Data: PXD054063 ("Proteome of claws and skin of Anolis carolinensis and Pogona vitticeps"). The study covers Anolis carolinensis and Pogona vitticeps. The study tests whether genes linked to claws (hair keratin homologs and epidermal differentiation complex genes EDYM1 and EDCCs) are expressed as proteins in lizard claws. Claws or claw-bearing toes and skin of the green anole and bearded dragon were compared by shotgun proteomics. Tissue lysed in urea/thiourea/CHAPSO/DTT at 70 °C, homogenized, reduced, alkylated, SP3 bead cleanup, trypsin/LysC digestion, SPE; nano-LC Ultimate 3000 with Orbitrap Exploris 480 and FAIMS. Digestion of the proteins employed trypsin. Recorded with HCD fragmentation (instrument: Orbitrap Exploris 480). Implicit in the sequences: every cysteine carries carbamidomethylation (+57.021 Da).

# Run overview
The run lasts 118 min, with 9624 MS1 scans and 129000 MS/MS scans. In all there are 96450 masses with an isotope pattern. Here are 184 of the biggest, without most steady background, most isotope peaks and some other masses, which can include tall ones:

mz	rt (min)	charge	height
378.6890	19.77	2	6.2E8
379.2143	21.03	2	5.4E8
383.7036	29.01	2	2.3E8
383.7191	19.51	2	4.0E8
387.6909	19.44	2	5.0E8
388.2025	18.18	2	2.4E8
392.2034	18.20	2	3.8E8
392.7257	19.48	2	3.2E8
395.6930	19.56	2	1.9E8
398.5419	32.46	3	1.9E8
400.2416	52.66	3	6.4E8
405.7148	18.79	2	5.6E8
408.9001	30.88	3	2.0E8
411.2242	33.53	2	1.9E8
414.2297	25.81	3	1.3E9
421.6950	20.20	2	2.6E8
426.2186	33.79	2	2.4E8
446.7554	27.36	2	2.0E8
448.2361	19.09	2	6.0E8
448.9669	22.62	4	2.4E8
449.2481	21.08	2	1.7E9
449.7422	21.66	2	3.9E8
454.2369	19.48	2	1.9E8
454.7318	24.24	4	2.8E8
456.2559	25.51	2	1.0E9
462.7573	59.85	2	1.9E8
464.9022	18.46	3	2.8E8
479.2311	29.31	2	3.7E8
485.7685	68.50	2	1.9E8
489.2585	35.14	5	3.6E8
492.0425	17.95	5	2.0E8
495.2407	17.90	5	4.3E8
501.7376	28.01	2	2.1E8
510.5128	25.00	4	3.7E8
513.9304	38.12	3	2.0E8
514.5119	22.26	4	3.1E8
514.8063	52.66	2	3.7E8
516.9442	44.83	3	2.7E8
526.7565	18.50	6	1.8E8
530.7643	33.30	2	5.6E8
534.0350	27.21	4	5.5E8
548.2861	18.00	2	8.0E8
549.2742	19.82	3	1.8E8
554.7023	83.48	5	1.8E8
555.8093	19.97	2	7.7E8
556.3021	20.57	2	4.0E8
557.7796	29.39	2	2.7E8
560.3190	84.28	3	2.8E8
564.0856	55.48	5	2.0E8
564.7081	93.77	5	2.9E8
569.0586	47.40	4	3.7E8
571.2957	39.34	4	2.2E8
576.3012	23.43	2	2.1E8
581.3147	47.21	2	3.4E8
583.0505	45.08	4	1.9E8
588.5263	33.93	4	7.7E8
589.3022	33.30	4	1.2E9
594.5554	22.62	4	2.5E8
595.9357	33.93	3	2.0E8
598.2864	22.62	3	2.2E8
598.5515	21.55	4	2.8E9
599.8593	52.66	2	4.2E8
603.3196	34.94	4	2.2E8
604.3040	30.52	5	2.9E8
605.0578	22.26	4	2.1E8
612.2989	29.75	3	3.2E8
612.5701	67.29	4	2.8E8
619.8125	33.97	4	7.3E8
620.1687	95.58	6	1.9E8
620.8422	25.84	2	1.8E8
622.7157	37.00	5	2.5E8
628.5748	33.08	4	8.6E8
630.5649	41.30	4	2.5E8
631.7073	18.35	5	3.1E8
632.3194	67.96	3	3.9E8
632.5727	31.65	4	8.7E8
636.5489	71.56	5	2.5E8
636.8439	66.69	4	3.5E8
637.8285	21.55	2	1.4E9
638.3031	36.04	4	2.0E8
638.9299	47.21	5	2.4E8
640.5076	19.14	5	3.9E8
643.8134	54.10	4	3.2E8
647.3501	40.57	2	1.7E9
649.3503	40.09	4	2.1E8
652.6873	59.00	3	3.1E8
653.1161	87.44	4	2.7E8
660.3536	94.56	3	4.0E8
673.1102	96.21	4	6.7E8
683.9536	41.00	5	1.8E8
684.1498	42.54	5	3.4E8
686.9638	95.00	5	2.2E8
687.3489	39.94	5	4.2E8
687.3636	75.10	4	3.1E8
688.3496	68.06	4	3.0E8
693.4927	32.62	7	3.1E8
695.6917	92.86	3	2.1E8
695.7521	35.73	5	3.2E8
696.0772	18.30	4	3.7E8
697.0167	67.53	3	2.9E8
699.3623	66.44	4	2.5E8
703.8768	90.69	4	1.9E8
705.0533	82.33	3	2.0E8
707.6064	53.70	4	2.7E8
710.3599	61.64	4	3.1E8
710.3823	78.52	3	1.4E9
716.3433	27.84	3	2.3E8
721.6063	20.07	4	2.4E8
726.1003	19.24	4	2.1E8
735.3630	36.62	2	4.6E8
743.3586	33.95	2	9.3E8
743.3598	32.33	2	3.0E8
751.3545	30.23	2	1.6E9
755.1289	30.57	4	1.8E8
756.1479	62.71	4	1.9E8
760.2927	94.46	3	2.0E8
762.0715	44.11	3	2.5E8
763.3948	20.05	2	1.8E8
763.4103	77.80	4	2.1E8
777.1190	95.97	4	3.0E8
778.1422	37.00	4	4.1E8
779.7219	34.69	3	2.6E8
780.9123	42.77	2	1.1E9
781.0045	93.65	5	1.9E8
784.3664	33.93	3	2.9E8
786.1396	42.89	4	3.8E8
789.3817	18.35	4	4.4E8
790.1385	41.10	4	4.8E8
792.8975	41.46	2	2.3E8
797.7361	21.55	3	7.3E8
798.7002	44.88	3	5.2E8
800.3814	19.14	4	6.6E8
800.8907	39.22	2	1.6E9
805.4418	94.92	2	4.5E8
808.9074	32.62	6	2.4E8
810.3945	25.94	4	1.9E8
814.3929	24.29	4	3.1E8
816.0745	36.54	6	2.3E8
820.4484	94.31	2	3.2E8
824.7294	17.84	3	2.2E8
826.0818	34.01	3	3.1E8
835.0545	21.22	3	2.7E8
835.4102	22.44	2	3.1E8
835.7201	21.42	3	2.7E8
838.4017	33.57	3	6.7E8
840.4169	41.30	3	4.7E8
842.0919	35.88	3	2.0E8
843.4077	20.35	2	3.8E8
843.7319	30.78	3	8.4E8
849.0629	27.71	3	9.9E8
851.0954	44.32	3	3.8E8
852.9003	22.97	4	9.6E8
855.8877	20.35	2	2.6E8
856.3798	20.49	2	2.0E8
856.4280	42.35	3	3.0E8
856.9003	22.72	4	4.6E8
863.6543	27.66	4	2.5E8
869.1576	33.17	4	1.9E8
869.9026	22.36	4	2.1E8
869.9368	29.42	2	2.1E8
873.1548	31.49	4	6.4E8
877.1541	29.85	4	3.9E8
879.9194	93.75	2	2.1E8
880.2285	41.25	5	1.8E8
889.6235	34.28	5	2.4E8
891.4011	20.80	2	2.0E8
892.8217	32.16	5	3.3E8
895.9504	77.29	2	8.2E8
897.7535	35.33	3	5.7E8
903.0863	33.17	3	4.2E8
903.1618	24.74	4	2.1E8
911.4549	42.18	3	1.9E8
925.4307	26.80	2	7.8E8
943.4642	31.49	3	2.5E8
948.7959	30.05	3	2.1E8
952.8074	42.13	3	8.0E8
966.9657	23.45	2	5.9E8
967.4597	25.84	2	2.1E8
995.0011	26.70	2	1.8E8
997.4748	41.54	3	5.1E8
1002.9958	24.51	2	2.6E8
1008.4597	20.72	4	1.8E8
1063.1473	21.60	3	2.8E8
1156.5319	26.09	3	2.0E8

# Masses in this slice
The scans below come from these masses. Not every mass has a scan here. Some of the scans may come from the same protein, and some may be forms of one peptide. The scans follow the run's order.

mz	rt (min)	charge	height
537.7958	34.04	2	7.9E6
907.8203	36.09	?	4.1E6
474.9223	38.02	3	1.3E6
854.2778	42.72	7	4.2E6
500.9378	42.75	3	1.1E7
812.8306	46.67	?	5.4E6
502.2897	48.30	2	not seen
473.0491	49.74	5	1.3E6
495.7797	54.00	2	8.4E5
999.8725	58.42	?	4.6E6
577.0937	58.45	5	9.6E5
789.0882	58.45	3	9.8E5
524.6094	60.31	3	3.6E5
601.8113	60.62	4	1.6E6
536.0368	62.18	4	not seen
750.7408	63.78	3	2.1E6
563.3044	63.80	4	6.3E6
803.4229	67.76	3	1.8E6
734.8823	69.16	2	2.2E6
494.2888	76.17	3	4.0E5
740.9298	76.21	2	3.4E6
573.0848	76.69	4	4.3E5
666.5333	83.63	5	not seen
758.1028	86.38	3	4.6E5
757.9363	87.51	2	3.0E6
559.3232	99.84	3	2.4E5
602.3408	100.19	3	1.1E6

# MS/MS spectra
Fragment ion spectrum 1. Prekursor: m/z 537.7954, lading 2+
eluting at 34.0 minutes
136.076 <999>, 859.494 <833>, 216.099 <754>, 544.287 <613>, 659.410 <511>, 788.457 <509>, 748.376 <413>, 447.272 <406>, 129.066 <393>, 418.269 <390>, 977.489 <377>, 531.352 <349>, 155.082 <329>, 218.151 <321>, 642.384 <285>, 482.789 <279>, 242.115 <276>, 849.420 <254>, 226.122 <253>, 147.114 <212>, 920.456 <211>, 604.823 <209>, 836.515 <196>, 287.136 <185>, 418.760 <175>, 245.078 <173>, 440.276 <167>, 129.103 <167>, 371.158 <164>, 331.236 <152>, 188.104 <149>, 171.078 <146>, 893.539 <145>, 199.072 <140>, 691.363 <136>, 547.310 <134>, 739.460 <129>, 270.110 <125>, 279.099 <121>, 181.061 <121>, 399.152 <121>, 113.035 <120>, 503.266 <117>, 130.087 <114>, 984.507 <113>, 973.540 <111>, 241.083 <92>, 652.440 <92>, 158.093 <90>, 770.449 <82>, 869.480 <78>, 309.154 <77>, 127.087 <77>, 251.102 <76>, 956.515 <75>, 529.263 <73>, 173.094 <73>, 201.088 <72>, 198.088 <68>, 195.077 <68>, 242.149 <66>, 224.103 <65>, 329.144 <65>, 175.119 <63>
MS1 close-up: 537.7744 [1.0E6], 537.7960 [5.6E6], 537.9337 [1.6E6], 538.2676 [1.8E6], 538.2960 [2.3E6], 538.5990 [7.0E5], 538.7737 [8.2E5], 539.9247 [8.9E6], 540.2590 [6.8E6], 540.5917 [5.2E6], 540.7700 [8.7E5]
Top hit: TNAEQLSLAK (99%)
Source protein: Nebulin isoform X1 (NEB, A0ABM5F1Q5)
Peaks accounted for: 129.103 is y1-H2O, 130.087 is y1-NH3, 147.114 is y1, 188.104 is a2, 198.088 is b2-H2O, 199.072 is b2-NH3, 216.099 is b2, 218.151 is y2, 270.110 is b3-NH3, 287.136 is b3, 331.236 is y3, 399.152 is b4-NH3, 418.269 is y4, 531.352 is y5, 642.384 is y6-NH3, 659.410 is y6, 770.449 is y7-H2O, 788.457 is y7, 859.494 is y8, 956.515 is y9-NH3, 973.540 is y9

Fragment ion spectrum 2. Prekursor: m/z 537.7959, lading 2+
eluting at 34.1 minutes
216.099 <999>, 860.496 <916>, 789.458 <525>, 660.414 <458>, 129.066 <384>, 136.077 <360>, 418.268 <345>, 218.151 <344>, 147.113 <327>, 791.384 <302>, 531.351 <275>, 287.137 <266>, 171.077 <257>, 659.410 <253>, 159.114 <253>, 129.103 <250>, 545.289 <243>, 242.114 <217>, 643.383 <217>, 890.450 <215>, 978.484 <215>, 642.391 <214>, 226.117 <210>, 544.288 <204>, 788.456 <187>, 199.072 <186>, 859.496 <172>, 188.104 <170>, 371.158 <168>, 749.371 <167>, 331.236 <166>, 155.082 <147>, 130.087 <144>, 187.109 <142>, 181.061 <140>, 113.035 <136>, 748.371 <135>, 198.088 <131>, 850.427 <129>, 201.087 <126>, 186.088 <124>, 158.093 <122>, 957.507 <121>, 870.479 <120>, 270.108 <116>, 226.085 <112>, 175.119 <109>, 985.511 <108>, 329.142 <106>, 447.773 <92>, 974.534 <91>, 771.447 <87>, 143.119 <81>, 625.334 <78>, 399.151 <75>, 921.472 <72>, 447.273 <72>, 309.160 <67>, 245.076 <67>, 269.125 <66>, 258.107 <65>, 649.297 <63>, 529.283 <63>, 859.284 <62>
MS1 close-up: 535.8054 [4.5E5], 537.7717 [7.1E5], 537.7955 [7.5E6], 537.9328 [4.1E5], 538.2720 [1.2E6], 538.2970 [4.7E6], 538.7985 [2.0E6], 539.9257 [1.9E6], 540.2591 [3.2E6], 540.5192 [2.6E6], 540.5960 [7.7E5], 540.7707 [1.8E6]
The same precursor as scan 1 and at about the same time. The peaks in common include that scan's y1, y2, y3, y4, y5, y6, y7 and y8.
Top hit: TNAEQLSLAK (99%)
Source protein: Nebulin isoform X1 (NEB, A0ABM5F1Q5)
Peaks accounted for: 129.103 is y1-H2O, 130.087 is y1-NH3, 147.113 is y1, 188.104 is a2, 198.088 is b2-H2O, 199.072 is b2-NH3, 216.099 is b2, 218.151 is y2, 269.125 is b3-H2O, 270.108 is b3-NH3, 287.137 is b3, 331.236 is y3, 399.151 is b4-NH3, 418.268 is y4, 529.283 is precursor-NH3 2+, 531.351 is y5, 642.391 is y6-NH3, 659.410 is y6, 788.456 is y7, 859.496 is y8

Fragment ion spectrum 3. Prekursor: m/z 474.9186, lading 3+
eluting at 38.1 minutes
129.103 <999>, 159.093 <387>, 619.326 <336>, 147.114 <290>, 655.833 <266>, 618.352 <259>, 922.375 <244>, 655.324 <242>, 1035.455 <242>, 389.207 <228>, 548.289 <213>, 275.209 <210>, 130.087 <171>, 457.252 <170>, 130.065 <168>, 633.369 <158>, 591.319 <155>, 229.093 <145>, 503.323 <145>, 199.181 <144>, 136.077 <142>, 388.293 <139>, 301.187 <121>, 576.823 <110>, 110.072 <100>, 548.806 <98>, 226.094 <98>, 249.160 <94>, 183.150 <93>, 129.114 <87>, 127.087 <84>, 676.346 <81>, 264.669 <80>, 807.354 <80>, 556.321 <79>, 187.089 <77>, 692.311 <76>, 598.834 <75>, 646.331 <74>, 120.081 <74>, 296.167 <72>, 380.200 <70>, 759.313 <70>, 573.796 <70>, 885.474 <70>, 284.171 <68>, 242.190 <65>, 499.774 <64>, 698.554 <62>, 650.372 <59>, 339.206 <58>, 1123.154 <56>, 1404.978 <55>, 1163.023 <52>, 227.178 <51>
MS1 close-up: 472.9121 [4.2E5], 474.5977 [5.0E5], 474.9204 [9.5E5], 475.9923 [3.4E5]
Top hit: LYRDAWDDIKK (99%)
Source protein: Nebulin isoform X1 (NEB, A0ABM5F1Q5)
Peaks accounted for: 129.103 is y1-H2O, 129.114 is immonium R, 130.087 is y1-NH3, 136.077 is immonium Y, 147.114 is y1, 159.093 is immonium W, 249.160 is a2, 275.209 is y2, 388.293 is y3, 503.323 is y4, 548.289 is b4, 573.796 is y9 2+, 618.352 is y5, 619.326 is b5, 646.331 is y10-H2O 2+, 655.324 is y10 2+, 1035.455 is b8

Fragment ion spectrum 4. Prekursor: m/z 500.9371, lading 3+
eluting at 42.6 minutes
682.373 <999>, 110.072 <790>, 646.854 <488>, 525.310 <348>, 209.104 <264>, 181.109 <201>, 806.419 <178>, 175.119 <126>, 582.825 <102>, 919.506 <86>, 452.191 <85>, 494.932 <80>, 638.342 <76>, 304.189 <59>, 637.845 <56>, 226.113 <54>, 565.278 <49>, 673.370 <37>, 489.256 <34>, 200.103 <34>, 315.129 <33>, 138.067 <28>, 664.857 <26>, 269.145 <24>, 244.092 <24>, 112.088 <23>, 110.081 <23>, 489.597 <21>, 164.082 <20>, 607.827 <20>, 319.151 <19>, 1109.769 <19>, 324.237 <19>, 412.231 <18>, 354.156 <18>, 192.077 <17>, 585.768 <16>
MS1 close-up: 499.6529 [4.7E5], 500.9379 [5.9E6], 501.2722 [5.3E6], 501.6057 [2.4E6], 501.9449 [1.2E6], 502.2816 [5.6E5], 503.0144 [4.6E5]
Top hit: HAQDILSERLYR (99%)
Source protein: Nebulin isoform X1 (NEB, A0ABM5F1Q5)
Peaks accounted for: 110.072 is immonium H, 112.088 is immonium R-NH3, 175.119 is y1, 181.109 is a2, 200.103 is int AQ, 209.104 is b2, 244.092 is int QD, 304.189 is y4 2+, 315.129 is int AQD, 319.151 is b3-H2O, 412.231 is y6 2+, 452.191 is b4, 494.932 is precursor-H2O 3+, 525.310 is y8 2+, 565.278 is b5, 582.825 is y9 2+, 637.845 is y10-H2O 2+, 638.342 is y10-NH3 2+, 646.854 is y10 2+, 673.370 is y11-H2O 2+, 682.373 is y11 2+, 806.419 is y6-NH3, 919.506 is y7-NH3

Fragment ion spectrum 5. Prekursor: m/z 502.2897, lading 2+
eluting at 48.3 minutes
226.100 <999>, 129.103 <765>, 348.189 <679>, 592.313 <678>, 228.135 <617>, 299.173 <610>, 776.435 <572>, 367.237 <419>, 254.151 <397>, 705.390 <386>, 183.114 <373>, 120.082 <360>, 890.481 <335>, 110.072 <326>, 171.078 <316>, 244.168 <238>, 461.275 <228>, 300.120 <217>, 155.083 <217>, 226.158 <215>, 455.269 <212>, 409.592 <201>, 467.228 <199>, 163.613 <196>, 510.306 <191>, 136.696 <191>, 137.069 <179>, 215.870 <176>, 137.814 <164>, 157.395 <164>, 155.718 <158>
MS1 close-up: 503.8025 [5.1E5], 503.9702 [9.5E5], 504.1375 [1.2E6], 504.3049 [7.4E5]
Top hit: LNALMISNK (90%)
Source protein: Nebulin isoform X1 (NEB, A0ABM5F1Q5)
Peaks accounted for: 129.103 is y1-H2O, 228.135 is b2, 299.173 is b3, 348.189 is y3, 461.275 is y4, 592.313 is y5, 705.390 is y6, 776.435 is y7, 890.481 is y8

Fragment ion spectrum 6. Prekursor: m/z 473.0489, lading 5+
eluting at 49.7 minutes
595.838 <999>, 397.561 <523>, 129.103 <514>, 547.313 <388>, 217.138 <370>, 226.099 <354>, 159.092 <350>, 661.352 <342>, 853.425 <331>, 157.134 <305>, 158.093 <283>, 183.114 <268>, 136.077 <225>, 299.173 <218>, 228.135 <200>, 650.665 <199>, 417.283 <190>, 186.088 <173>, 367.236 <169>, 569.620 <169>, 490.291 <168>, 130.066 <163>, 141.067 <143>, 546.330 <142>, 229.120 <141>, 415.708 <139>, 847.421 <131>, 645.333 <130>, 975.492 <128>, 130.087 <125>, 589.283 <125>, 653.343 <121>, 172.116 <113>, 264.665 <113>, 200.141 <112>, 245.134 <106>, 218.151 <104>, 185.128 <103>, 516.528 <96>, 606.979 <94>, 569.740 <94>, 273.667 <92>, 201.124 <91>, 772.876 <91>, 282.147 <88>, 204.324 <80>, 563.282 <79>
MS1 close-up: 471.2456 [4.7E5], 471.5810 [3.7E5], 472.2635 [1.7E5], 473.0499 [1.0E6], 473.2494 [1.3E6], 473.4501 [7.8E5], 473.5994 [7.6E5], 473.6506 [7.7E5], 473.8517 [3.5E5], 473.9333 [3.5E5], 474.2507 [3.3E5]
Top hit: LNALMISNKHYTGAWDEAKAK (99%)
Source protein: Nebulin isoform X1 (NEB, A0ABM5F1Q5)
Peaks accounted for: 129.103 is y1-H2O, 130.087 is y1-NH3, 136.077 is immonium Y, 159.092 is immonium W, 200.141 is a2, 201.124 is y2-NH3, 218.151 is y2, 228.135 is b2, 264.665 is y5-H2O 2+, 273.667 is y5 2+, 282.147 is b3-NH3, 299.173 is b3, 415.708 is y7-NH3 2+, 417.283 is y4, 546.330 is y5, 606.979 is y16 3+, 650.665 is y17 3+, 661.352 is y6, 853.425 is y15 2+, 975.492 is y9

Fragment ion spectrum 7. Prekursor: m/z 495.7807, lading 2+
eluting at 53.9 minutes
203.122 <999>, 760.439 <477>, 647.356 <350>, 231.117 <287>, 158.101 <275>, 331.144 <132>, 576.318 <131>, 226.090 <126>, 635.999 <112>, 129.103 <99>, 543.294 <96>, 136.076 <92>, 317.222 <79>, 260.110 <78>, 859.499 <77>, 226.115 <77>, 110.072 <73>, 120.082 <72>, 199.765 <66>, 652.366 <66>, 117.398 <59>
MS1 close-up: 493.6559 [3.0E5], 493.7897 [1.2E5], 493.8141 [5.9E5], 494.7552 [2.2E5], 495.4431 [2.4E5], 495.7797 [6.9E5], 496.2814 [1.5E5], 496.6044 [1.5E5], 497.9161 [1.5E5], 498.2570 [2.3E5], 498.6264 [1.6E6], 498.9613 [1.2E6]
Top hit: MVLAMQVAK (99%)
Source protein: Nebulin isoform X1 (NEB, A0ABM5F1Q5)
Peaks accounted for: 129.103 is y1-H2O, 203.122 is a2, 231.117 is b2, 317.222 is y3, 331.144 is int AMQ, 576.318 is y5, 647.356 is y6, 760.439 is y7, 859.499 is y8

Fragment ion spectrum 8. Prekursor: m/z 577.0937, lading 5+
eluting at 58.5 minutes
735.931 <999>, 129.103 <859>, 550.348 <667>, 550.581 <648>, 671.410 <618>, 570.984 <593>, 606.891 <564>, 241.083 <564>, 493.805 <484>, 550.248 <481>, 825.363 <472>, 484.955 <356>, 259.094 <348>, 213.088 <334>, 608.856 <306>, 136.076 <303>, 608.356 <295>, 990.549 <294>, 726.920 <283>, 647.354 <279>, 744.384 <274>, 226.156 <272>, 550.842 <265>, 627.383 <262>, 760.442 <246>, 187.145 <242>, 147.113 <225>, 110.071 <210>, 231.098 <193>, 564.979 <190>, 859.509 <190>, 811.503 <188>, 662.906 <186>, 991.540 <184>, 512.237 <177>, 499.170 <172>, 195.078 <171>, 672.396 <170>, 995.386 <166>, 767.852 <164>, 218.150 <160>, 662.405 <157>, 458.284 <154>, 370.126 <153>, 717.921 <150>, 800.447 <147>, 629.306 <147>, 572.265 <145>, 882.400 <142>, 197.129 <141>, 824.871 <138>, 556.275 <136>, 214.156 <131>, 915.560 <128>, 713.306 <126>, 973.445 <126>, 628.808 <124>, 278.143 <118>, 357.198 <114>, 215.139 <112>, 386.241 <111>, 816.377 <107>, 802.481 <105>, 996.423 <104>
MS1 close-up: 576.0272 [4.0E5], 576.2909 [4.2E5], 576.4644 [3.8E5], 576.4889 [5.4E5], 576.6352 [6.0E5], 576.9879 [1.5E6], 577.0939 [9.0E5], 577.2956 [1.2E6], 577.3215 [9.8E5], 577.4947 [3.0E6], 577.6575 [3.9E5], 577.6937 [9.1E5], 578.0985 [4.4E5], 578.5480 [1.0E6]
Relative to scan 7, the neutral mass is about 1890.89 Da heavier. The peaks in common include that scan's y6, y7 and y8.
Top hit: QLGHHVGCRDIYDDPKMVLAMQVAK (90%)
Source protein: Nebulin isoform X1 (NEB, A0ABM5F1Q5)
Peaks accounted for: 110.071 is immonium H, 129.103 is y1-H2O, 136.076 is immonium Y, 147.113 is y1, 214.156 is a2, 218.150 is y2, 278.143 is b5-H2O 2+, 357.198 is int PKM, 572.265 is b10-NH3 2+, 608.356 is y11 2+, 608.856 is y11 2+ 13C, 628.808 is b11-NH3 2+, 629.306 is b11-NH3 2+ 13C, 647.354 is y6, 760.442 is y7, 767.852 is b13-NH3 2+, 824.871 is b14-H2O 2+, 825.363 is b14-NH3 2+, 859.509 is y8, 882.400 is b15 2+, 990.549 is y9

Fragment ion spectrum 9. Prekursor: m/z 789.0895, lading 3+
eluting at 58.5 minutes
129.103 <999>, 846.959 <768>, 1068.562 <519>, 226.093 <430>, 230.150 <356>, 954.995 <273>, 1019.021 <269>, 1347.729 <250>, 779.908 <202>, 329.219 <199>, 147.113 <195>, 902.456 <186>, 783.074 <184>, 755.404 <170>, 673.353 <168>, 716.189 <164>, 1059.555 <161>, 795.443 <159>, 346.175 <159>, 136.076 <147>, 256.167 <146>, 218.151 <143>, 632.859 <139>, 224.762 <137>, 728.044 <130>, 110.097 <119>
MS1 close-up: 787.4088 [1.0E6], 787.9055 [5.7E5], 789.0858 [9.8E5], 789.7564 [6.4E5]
Top hit: TKVESQPFTPVADRVDYITAK (90%)
Source protein: Nebulin isoform X1 (NEB, A0ABM5F1Q5)
Peaks accounted for: 129.103 is y1-H2O, 136.076 is immonium Y, 147.113 is y1, 218.151 is y2, 230.150 is b2, 329.219 is b3, 346.175 is int PFT, 673.353 is b6, 755.404 is y20 3+, 846.959 is y15 2+, 1019.021 is y18 2+, 1059.555 is y19-H2O 2+, 1068.562 is y19 2+, 1347.729 is y12

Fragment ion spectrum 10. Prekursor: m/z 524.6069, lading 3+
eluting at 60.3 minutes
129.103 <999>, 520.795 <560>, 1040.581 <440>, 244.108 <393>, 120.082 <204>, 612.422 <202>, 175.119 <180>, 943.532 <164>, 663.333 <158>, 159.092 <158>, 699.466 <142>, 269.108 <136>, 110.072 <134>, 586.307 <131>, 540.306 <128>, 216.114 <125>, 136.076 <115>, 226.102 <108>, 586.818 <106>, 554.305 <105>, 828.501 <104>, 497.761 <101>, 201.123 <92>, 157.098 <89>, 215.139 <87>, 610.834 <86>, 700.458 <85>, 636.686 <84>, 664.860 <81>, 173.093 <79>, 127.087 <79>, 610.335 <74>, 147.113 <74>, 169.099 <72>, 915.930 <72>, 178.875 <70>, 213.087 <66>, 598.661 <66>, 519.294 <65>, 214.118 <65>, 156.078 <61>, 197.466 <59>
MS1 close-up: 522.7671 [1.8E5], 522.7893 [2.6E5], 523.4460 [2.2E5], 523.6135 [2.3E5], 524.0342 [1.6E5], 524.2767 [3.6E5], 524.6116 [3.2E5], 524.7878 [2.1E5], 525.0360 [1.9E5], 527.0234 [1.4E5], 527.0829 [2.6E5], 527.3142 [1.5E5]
Top hit: GVGWMPDESPIVKR selected as M+1 (99%)
Source protein: Nebulin isoform X1 (NEB, A0ABM5F1Q5)
Peaks accounted for: 129.103 is a2, 157.098 is b2, 159.092 is immonium W, 175.119 is y1, 213.087 is int PD, 214.118 is b3, 216.114 is int GW-CO, 244.108 is int GW, 520.795 is y9 2+, 586.307 is y10 2+, 612.422 is y5, 828.501 is y7, 943.532 is y8, 1040.581 is y9

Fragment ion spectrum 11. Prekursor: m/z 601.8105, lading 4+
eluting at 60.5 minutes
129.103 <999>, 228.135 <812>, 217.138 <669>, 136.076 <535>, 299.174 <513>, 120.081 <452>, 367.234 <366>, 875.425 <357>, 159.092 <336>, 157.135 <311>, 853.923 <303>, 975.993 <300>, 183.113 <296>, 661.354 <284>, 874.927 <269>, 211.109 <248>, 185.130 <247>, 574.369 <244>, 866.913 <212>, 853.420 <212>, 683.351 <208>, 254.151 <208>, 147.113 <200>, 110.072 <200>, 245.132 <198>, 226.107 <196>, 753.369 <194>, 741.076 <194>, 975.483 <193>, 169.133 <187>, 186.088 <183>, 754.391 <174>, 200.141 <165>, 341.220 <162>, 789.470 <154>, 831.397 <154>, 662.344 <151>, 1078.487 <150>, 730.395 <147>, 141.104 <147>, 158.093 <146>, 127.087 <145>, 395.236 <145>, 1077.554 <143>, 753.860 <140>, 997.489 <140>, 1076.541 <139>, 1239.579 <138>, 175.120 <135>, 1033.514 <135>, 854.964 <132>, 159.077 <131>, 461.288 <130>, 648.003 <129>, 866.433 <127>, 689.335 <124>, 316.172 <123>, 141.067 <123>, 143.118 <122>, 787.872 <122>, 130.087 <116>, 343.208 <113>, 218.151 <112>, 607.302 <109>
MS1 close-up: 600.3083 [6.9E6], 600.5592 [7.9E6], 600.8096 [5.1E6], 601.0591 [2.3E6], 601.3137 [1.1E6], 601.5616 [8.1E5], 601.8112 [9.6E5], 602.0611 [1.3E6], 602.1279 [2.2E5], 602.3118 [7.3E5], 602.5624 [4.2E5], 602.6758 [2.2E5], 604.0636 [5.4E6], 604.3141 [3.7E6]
Relative to scan 6, this peptide measures about 43.00 Da heavier. The peaks in common include that scan's b2, b3, y2, y6 and y9. Moved by the same mass, divided by the ion's charge: that scan's y15 2+ to 874.927.
Top hit: LNALMISNK[Carbamyl]HYTGAWDEAKAK (65%); alternatively something else (35%)
Source protein: Nebulin isoform X1 (NEB, A0ABM5F1Q5), if the peptide is right
Peaks accounted for: 110.072 is immonium H, 129.103 is y1-H2O, 130.087 is y1-NH3, 136.076 is immonium Y, 147.113 is y1, 159.092 is immonium W, 200.141 is a2, 211.109 is b2-NH3, 218.151 is y2, 228.135 is b2, 299.174 is b3, 316.172 is int ALM, 395.236 is b4-NH3, 661.354 is y6, 753.369 is b20 3+, 831.397 is y14 2+, 874.927 is y15 2+, 875.425 is y15 2+ 13C, 975.483 is y9, 1076.541 is y10, 1239.579 is y11

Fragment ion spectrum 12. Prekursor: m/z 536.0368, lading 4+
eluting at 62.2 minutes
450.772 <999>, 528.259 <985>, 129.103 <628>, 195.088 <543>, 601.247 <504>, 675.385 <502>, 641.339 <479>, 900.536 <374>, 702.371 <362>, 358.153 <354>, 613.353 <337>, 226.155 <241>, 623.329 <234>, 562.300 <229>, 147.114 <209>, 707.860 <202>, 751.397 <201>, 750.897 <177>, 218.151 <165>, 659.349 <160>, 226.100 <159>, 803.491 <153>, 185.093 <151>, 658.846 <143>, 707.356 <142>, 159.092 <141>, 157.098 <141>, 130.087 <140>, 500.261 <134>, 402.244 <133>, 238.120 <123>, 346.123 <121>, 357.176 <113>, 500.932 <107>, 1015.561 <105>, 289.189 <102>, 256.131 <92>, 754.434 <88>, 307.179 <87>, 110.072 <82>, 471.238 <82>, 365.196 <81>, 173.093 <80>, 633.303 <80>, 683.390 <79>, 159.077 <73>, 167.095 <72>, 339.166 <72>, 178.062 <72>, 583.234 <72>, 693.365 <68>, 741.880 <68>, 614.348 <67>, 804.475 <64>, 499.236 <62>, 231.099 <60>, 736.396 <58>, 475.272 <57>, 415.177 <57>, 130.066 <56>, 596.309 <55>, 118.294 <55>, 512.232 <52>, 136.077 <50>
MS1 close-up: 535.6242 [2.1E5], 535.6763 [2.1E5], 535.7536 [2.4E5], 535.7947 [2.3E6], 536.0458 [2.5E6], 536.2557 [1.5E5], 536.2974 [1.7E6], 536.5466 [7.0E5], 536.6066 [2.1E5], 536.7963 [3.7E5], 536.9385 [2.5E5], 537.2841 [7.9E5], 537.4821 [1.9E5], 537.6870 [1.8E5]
Top hit: GHYIGIPSATEDPKLSWAAK (99%)
Source protein: Nebulin isoform X1 (NEB, A0ABM5F1Q5)
Peaks accounted for: 110.072 is immonium H, 129.103 is y1-H2O, 130.087 is y1-NH3, 136.077 is immonium Y, 147.114 is y1, 157.098 is int PS-CO, 159.077 is int SA, 159.092 is immonium W, 167.095 is a2, 173.093 is int AT, 185.093 is int PS, 195.088 is b2, 218.151 is y2, 226.155 is int PK, 231.099 is int TE, 238.120 is int PSA-H2O, 256.131 is int PSA, 289.189 is y3, 357.176 is int PSAT, 358.153 is b3, 402.244 is y7 2+, 450.772 is y8 2+, 471.238 is b4, 475.272 is y4, 500.261 is a5, 500.932 is y14 3+, 528.259 is b5, 562.300 is y5, 601.247 is int PSATED, 613.353 is a6, 623.329 is y11 2+, 641.339 is b6, 658.846 is y12 2+, 659.349 is y12 2+ 13C, 675.385 is y6, 683.390 is int PKLSWA, 693.365 is y13-H2O 2+, 702.371 is y13 2+, 741.880 is y14-H2O 2+, 750.897 is y14 2+, 751.397 is y14 2+ 13C, 803.491 is y7, 900.536 is y8, 1015.561 is y9

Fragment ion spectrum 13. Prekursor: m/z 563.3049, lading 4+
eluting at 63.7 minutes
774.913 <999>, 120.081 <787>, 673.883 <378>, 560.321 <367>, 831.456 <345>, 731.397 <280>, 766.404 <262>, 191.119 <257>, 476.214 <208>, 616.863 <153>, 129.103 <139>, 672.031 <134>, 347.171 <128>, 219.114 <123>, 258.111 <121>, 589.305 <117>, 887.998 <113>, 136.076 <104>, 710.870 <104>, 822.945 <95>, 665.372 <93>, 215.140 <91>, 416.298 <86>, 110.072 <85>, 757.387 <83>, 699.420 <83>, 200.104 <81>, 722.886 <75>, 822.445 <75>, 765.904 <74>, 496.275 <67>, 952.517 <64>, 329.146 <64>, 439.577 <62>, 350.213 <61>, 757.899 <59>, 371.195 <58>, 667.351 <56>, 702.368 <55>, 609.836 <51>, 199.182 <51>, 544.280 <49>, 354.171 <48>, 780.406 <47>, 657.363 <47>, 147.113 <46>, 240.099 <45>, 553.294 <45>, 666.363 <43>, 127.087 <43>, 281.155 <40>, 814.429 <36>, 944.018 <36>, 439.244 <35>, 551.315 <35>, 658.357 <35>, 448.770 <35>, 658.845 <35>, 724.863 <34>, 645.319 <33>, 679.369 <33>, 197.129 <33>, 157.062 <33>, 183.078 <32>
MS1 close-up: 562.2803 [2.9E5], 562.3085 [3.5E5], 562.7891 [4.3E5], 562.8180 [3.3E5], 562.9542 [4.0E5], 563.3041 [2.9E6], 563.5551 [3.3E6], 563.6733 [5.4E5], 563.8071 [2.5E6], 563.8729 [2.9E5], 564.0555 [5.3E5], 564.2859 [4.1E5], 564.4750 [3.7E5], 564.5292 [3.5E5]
Top hit: FAQEILSDNLYRTPADRLK (99%)
Source protein: Nebulin isoform X1 (NEB, A0ABM5F1Q5)
Peaks accounted for: 120.081 is immonium F, 129.103 is y1-H2O, 136.076 is immonium Y, 147.113 is y1, 191.119 is a2, 200.104 is int AQ, 219.114 is b2, 240.099 is int QE-H2O, 258.111 is int QE, 329.146 is int AQE, 347.171 is b3, 350.213 is y6 2+, 371.195 is int QEI, 416.298 is y3, 476.214 is b4, 551.315 is y9-H2O 2+, 560.321 is y9 2+, 589.305 is b5, 616.863 is y10 2+, 665.372 is y11-NH3 2+, 673.883 is y11 2+, 699.420 is y6, 722.886 is y12-NH3 2+, 731.397 is y12 2+, 765.904 is y13-H2O 2+, 766.404 is y13-NH3 2+, 774.913 is y13 2+, 822.445 is y14-H2O 2+, 822.945 is y14-NH3 2+, 831.456 is y14 2+, 887.998 is y15 2+, 944.018 is y16-NH3 2+, 952.517 is y16 2+

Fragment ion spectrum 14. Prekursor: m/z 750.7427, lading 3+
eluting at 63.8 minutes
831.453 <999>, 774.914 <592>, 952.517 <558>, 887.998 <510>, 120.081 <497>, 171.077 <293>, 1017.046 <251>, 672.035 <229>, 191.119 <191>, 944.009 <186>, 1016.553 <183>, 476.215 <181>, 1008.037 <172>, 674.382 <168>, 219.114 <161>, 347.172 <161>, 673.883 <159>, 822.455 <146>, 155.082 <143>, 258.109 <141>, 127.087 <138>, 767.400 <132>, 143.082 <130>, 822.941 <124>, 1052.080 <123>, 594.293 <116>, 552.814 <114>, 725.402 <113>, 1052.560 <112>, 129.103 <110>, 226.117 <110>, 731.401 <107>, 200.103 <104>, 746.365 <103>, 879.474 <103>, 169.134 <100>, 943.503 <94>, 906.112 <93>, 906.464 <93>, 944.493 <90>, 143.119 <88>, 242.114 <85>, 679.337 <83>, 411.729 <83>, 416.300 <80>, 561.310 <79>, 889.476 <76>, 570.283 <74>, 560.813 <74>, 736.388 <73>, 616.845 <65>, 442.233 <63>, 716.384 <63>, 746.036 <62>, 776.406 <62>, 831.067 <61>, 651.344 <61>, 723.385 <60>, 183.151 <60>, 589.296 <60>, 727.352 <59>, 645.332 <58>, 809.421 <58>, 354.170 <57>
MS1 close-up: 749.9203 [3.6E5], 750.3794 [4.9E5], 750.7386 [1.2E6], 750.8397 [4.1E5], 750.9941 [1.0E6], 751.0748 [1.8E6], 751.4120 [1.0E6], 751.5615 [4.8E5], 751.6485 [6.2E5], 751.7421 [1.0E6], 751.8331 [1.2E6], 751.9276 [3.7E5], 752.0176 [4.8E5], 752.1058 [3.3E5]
The same neutral mass as scan 13, at another charge and at about the same time. Recurring here: that scan's b5, y3, y11 2+, y12 2+, y13 2+, y14 2+, y15 2+ and y16 2+.
Top hit: FAQEILSDNLYRTPADRLK (90%)
Source protein: Nebulin isoform X1 (NEB, A0ABM5F1Q5)
Peaks accounted for: 120.081 is immonium F, 129.103 is y1-H2O, 191.119 is a2, 200.103 is int AQ, 219.114 is b2, 258.109 is int QE, 347.172 is b3, 416.300 is y3, 442.233 is int AQEI, 476.215 is b4, 589.296 is b5, 673.883 is y11 2+, 674.382 is y11 2+ 13C, 731.401 is y12 2+, 767.400 is b13-H2O 2+, 774.914 is y13 2+, 776.406 is b13 2+, 822.455 is y14-H2O 2+, 822.941 is y14-NH3 2+, 831.453 is y14 2+, 879.474 is y15-NH3 2+, 887.998 is y15 2+, 943.503 is y16-H2O 2+, 944.009 is y16-NH3 2+, 952.517 is y16 2+, 1008.037 is y17-NH3 2+, 1016.553 is y17 2+, 1017.046 is y17 2+ 13C, 1052.080 is y18 2+, 1052.560 is b18 2+

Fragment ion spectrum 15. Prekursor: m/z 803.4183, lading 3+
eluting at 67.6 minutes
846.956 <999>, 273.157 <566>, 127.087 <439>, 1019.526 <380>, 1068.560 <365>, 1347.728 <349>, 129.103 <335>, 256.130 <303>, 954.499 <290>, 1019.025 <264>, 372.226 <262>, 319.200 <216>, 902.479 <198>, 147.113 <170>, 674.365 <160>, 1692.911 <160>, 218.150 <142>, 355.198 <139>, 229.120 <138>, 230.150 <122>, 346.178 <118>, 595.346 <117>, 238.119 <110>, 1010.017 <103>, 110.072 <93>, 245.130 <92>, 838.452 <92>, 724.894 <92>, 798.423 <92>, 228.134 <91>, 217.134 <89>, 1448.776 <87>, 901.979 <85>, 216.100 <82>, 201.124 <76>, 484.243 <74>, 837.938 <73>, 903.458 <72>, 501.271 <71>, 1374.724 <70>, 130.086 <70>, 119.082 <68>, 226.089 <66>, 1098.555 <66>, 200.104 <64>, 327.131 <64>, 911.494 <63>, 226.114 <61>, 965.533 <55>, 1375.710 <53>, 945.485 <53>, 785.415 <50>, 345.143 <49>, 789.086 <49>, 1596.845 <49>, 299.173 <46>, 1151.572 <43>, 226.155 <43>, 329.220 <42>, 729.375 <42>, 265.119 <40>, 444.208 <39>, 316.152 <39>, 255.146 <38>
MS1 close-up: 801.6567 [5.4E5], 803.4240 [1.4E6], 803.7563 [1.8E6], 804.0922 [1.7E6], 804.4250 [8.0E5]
Compared with scan 9, the neutral mass is about 42.99 Da heavier. Recurring here: that scan's y1, y2, y12, y15 2+, y18 2+ and y19 2+.
Top hit: TK[Carbamyl]VESQPFTPVADRVDYITAK (90%)
Source protein: Nebulin isoform X1 (NEB, A0ABM5F1Q5)
Peaks accounted for: 129.103 is y1-H2O, 130.086 is y1-NH3, 147.113 is y1, 201.124 is y2-NH3, 216.100 is int SQ, 217.134 is int PF-CO, 218.150 is y2, 229.120 is int VE, 245.130 is int PF, 255.146 is b2-H2O, 256.130 is b2-NH3, 273.157 is b2, 316.152 is int VES, 319.200 is y3, 327.131 is int ESQ-H2O, 345.143 is int ESQ, 346.178 is int PFT, 355.198 is b3-NH3, 372.226 is b3, 444.208 is int VESQ, 484.243 is b4-NH3, 501.271 is b4, 595.346 is y5, 674.365 is y12 2+, 724.894 is y13 2+, 798.423 is y14 2+, 837.938 is y15-H2O 2+, 838.452 is y15-NH3 2+, 846.956 is y15 2+, 901.979 is y16-H2O 2+, 902.479 is y16-NH3 2+, 945.485 is y17-H2O 2+, 954.499 is y17 2+, 965.533 is y8, 1010.017 is y18-H2O 2+, 1019.025 is y18 2+, 1019.526 is y18 2+ 13C, 1068.560 is y19 2+, 1347.728 is y12, 1448.776 is y13, 1692.911 is y15

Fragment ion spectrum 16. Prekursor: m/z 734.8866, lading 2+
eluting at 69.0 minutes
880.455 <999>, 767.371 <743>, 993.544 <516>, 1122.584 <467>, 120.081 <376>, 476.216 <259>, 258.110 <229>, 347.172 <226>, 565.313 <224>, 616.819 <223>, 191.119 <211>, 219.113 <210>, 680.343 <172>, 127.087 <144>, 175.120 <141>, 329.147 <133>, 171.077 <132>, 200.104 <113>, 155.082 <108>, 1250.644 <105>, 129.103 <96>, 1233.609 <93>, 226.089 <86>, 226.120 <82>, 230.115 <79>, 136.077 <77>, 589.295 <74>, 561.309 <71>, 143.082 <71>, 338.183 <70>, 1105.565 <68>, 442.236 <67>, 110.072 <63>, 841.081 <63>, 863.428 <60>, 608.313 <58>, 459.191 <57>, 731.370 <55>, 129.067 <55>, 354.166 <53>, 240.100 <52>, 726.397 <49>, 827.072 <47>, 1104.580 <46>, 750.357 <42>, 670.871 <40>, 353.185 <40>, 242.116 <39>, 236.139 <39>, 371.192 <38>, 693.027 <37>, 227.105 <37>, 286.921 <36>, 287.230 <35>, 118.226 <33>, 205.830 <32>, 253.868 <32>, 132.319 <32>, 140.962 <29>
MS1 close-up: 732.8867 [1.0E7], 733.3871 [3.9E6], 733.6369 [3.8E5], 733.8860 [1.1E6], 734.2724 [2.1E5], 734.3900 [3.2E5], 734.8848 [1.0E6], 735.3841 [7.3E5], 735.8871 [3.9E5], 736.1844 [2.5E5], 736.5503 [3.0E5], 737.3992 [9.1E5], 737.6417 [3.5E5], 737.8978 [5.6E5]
Against scan 13, the neutral mass is about 781.43 Da lighter. Recurring here: that scan's b2, b3, b4 and b5.
Top hit: FAQEILSDNLYR (90%)
Source protein: Nebulin isoform X1 (NEB, A0ABM5F1Q5)
Peaks accounted for: 120.081 is immonium F, 136.077 is immonium Y, 175.120 is y1, 191.119 is a2, 200.104 is int AQ, 219.113 is b2, 230.115 is int QE-CO, 240.100 is int QE-H2O, 258.110 is int QE, 329.147 is int AQE, 338.183 is y2, 347.172 is b3, 353.185 is int QEI-H2O, 371.192 is int QEI, 459.191 is b4-NH3, 476.216 is b4, 561.309 is a5, 565.313 is y4, 589.295 is b5, 616.819 is y10-H2O 2+, 680.343 is y5, 767.371 is y6, 863.428 is y7-NH3, 880.455 is y7, 993.544 is y8, 1104.580 is y9-H2O, 1105.565 is y9-NH3, 1122.584 is y9, 1233.609 is y10-NH3, 1250.644 is y10

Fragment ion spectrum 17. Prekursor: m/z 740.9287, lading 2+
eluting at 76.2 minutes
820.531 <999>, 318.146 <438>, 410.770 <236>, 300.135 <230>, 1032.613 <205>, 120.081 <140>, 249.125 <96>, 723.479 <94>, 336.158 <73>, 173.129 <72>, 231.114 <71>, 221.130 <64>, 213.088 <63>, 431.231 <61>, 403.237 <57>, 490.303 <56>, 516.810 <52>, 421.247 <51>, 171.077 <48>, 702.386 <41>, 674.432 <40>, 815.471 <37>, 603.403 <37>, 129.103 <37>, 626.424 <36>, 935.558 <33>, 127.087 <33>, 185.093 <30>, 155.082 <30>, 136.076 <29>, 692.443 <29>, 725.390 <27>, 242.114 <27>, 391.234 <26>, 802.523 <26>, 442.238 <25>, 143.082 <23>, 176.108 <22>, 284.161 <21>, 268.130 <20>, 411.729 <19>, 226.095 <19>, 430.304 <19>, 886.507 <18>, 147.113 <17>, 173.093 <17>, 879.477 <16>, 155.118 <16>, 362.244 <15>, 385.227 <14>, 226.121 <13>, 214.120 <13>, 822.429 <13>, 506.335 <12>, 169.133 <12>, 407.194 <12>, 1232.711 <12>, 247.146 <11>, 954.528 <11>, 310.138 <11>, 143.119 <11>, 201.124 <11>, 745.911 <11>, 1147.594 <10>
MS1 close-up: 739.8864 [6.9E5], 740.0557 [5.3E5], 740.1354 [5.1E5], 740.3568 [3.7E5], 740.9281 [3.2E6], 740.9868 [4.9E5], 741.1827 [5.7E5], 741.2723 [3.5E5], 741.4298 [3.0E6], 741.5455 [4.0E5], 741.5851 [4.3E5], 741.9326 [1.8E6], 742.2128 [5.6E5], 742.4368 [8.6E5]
Top hit: FTSIPDPPPVVLAK (99%)
Source protein: Nebulin isoform X1 (NEB, A0ABM5F1Q5)
Peaks accounted for: 120.081 is immonium F, 129.103 is y1-H2O, 147.113 is y1, 185.093 is int PD-CO, 201.124 is y2-NH3, 213.088 is int PD, 221.130 is a2, 231.114 is b2-H2O, 249.125 is b2, 318.146 is b3-H2O, 336.158 is b3, 362.244 is y7 2+, 391.234 is int PPPV, 407.194 is int PDPP, 410.770 is y8 2+, 430.304 is y4, 431.231 is b4-H2O, 490.303 is int PPPVV, 506.335 is int PPVVL, 516.810 is y10 2+, 626.424 is y6, 723.479 is y7, 820.531 is y8, 935.558 is y9, 1032.613 is y10

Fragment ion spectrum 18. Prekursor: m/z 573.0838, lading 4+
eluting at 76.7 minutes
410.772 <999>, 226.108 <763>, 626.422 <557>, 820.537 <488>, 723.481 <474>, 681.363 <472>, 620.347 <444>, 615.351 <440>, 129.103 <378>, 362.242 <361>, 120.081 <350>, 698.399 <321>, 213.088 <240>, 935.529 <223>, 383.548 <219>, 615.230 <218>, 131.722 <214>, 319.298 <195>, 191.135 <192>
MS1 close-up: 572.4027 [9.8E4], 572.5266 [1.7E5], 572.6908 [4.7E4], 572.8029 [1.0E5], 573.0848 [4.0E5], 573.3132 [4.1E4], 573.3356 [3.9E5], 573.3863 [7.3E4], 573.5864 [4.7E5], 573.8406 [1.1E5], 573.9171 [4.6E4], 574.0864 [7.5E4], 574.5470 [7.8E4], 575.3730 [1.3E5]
Compared with scan 17, the neutral mass is about 808.46 Da heavier. Recurring here: scan 17's y6, y7, y7 2+, y8 and y8 2+.
Top hit: QRPDALKFTSIPDPPPVVLAK (60%); alternatively something else (40%)
Source protein: Nebulin isoform X1 (NEB, A0ABM5F1Q5), if the peptide is right
Peaks accounted for: 120.081 is immonium F, 129.103 is y1-H2O, 213.088 is int PD, 362.242 is y7 2+, 410.772 is y8 2+, 620.347 is b11-H2O 2+, 626.422 is y6, 681.363 is b6, 723.481 is y7, 820.537 is y8

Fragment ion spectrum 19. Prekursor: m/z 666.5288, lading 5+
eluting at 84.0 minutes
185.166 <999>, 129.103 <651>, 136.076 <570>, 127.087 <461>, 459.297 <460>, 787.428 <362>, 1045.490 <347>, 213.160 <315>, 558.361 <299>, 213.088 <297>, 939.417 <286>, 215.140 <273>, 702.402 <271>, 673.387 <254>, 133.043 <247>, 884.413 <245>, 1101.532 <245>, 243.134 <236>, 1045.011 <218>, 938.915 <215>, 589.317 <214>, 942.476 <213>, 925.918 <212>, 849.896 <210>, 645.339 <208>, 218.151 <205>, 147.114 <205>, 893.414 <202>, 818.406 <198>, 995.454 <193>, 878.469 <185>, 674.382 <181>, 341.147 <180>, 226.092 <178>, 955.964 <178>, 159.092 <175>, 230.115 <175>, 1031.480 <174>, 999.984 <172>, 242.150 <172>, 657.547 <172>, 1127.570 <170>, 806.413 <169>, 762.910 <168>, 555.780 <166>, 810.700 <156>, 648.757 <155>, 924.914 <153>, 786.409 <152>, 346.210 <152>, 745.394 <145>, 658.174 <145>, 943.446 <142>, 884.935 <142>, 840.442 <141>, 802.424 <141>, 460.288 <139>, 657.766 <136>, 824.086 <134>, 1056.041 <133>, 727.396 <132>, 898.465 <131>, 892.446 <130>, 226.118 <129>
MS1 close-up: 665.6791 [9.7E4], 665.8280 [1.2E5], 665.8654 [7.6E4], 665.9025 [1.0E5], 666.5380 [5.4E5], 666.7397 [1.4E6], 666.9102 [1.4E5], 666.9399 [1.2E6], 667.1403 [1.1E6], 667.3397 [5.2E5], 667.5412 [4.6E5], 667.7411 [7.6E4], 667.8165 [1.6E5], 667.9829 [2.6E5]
Top hit: LVSDIDYRHYLHEWTCLPDQNDVIQAK (90%)
Source protein: Nebulin isoform X1 (NEB, A0ABM5F1Q5)
Peaks accounted for: 129.103 is y1-H2O, 133.043 is immonium C(cam), 136.076 is immonium Y, 147.114 is y1, 159.092 is immonium W, 185.166 is a2, 213.160 is b2, 218.151 is y2, 341.147 is int PDQ, 346.210 is y3, 459.297 is y4, 555.780 is y10-NH3 2+, 558.361 is y5, 673.387 is y6, 787.428 is y7, 898.465 is y8-NH3, 955.964 is b15-H2O 2+, 1101.532 is b17 2+, 1127.570 is y10

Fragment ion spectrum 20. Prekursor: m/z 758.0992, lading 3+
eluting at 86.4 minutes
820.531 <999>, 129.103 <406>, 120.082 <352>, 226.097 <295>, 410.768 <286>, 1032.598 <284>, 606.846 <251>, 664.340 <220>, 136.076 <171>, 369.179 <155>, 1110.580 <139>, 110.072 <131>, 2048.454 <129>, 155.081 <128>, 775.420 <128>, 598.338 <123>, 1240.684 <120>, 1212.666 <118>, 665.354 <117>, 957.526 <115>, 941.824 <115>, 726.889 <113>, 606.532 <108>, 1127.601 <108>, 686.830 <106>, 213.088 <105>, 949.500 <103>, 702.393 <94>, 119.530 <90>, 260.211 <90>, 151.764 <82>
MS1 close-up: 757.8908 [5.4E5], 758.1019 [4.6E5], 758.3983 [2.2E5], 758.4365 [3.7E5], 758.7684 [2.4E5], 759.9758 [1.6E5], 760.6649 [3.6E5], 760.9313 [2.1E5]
Against scan 17, the neutral mass is about 791.43 Da heavier. Recurring here: scan 17's y8, y8 2+ and y10. Moved by the same mass: that scan's b3 to 1127.601 (b10 here).
Top hit: [Gln->pyro-Glu]-QRPDALKFTSIPDPPPVVLAK (60%); alternatively something else (40%)
Source protein: Nebulin isoform X1 (NEB, A0ABM5F1Q5), if the peptide is right
Peaks accounted for: 120.082 is immonium F, 129.103 is y1-H2O, 213.088 is int PD, 410.768 is y8 2+, 664.340 is b6, 726.889 is b13 2+, 775.420 is b7-NH3, 820.531 is y8, 1032.598 is y10, 1110.580 is b10-NH3, 1127.601 is b10, 1240.684 is b11

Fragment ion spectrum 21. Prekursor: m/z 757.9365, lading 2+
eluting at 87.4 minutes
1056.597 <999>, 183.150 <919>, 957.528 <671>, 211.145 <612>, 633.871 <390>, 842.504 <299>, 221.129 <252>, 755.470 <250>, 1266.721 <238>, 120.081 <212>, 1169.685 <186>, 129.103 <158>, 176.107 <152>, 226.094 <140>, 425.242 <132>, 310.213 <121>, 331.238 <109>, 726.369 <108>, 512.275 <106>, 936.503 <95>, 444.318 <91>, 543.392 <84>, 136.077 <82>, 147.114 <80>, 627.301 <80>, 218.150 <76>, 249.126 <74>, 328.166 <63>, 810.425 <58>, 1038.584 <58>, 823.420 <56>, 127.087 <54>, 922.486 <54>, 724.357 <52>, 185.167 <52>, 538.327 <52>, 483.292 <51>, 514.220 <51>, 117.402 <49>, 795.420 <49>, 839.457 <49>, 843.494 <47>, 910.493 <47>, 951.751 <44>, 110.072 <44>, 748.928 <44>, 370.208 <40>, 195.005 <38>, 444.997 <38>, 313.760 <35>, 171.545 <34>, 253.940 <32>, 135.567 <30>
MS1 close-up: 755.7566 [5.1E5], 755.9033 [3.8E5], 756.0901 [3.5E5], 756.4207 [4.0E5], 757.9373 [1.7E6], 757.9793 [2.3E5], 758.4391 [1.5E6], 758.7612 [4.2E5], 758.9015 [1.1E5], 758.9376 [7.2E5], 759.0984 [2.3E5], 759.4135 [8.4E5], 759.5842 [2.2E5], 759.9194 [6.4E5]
Top hit: FTPIVDSPDVLLAK (90%)
Source protein: Nebulin isoform X1 (NEB, A0ABM5F1Q5)
Peaks accounted for: 120.081 is immonium F, 129.103 is y1-H2O, 147.114 is y1, 183.150 is int PI-CO, 211.145 is int PI, 218.150 is y2, 221.129 is a2, 249.126 is b2, 310.213 is int PIV, 328.166 is b3-H2O, 331.238 is y3, 425.242 is int PIVD, 444.318 is y4, 512.275 is int PIVDS, 538.327 is int PDVLL, 543.392 is y5, 633.871 is y12 2+, 748.928 is precursor-H2O 2+, 755.470 is y7, 842.504 is y8, 957.528 is y9, 1038.584 is y10-H2O, 1056.597 is y10, 1169.685 is y11, 1266.721 is y12

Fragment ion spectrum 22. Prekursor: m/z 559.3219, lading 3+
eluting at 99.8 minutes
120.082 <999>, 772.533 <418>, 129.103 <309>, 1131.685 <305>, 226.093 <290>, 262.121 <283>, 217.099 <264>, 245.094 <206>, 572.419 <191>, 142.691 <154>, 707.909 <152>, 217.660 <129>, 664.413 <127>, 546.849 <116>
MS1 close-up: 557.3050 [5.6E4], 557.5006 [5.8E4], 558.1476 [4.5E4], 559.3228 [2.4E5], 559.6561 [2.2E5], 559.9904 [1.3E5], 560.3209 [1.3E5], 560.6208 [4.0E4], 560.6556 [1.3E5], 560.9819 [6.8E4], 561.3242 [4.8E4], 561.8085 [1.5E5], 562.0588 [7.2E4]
Top hit: FNSPVDMLSILLAKK (90%)
Source protein: Nebulin isoform X1 (NEB, A0ABM5F1Q5)
Peaks accounted for: 120.082 is immonium F, 129.103 is y1-H2O, 245.094 is b2-NH3, 262.121 is b2, 572.419 is y5, 664.413 is y12 2+, 707.909 is y13 2+, 772.533 is y7, 1131.685 is y10

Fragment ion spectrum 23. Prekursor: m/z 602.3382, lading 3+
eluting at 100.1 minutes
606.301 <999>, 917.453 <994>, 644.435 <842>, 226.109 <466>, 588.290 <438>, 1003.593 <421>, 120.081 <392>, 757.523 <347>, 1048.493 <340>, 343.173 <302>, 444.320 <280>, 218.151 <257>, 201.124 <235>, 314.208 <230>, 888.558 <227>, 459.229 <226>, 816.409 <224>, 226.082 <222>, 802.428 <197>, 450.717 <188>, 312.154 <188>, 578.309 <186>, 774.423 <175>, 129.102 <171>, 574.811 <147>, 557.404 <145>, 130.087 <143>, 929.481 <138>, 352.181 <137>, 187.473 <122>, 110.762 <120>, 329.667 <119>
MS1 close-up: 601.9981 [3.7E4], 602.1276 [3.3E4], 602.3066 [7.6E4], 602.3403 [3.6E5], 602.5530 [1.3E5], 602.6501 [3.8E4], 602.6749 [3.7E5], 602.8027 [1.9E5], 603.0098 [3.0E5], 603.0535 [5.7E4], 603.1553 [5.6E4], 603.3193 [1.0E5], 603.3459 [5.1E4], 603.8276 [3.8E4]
Top hit: TRFNSPVDMLSILLAK (99%)
Source protein: Nebulin isoform X1 (NEB, A0ABM5F1Q5)
Peaks accounted for: 120.081 is immonium F, 129.102 is y1-H2O, 130.087 is y1-NH3, 201.124 is y2-NH3, 218.151 is y2, 312.154 is int PVD, 314.208 is y3-NH3, 343.173 is b6-H2O 2+, 352.181 is b6 2+, 444.320 is y4, 450.717 is b8-NH3 2+, 459.229 is b8 2+, 557.404 is y5, 578.309 is a5, 588.290 is b5-H2O, 606.301 is b5, 644.435 is y6, 757.523 is y7, 774.423 is y14 2+, 802.428 is b7, 888.558 is y8, 917.453 is b8, 1003.593 is y9, 1048.493 is b9

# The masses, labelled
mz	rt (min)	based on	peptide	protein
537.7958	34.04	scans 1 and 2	TNAEQLSLAK	NEB
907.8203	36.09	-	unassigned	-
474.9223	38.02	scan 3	LYRDAWDDIKK	NEB
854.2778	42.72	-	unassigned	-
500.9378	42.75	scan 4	HAQDILSERLYR	NEB
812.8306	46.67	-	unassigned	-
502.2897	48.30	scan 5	LNALMISNK	NEB
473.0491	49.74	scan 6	LNALMISNKHYTGAWDEAKAK	NEB
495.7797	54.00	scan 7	MVLAMQVAK	NEB
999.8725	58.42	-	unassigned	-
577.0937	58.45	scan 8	QLGHHVGCRDIYDDPKMVLAMQVAK	NEB
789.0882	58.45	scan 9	TKVESQPFTPVADRVDYITAK	NEB
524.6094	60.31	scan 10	GVGWMPDESPIVKR selected as M+1	NEB
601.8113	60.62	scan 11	LNALMISNK[Carbamyl]HYTGAWDEAKAK (uncertain)	NEB, if the peptide is right
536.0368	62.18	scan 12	GHYIGIPSATEDPKLSWAAK	NEB
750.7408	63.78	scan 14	FAQEILSDNLYRTPADRLK	NEB
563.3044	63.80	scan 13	FAQEILSDNLYRTPADRLK	NEB
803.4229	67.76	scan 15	TK[Carbamyl]VESQPFTPVADRVDYITAK	NEB
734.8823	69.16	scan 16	FAQEILSDNLYR	NEB
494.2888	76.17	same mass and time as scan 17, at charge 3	FTSIPDPPPVVLAK	NEB
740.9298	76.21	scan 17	FTSIPDPPPVVLAK	NEB
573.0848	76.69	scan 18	QRPDALKFTSIPDPPPVVLAK (uncertain)	NEB, if the peptide is right
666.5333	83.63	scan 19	LVSDIDYRHYLHEWTCLPDQNDVIQAK	NEB
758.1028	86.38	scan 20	[Gln->pyro-Glu]-QRPDALKFTSIPDPPPVVLAK (uncertain)	NEB, if the peptide is right
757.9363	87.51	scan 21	FTPIVDSPDVLLAK	NEB
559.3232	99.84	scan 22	FNSPVDMLSILLAKK	NEB
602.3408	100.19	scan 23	TRFNSPVDMLSILLAK	NEB

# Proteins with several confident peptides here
- Scans 1, 2, 3, 4, 5, 6, 7, 8, 9, 10, 12, 13, 14, 15, 16, 17, 19, 21, 22 and 23: 17 peptides of Nebulin isoform X1 (NEB, A0ABM5F1Q5). These scans cover residues 4012-4036, 4052-4067, 4072-4098, 4153-4166, 4202-4222, 4257-4276, 4361-4374, 4377-4419, 4454-4464, 4539-4553 and 4619-4651 of its 7282 residues. Scans 11, 18 and 20 may belong here too.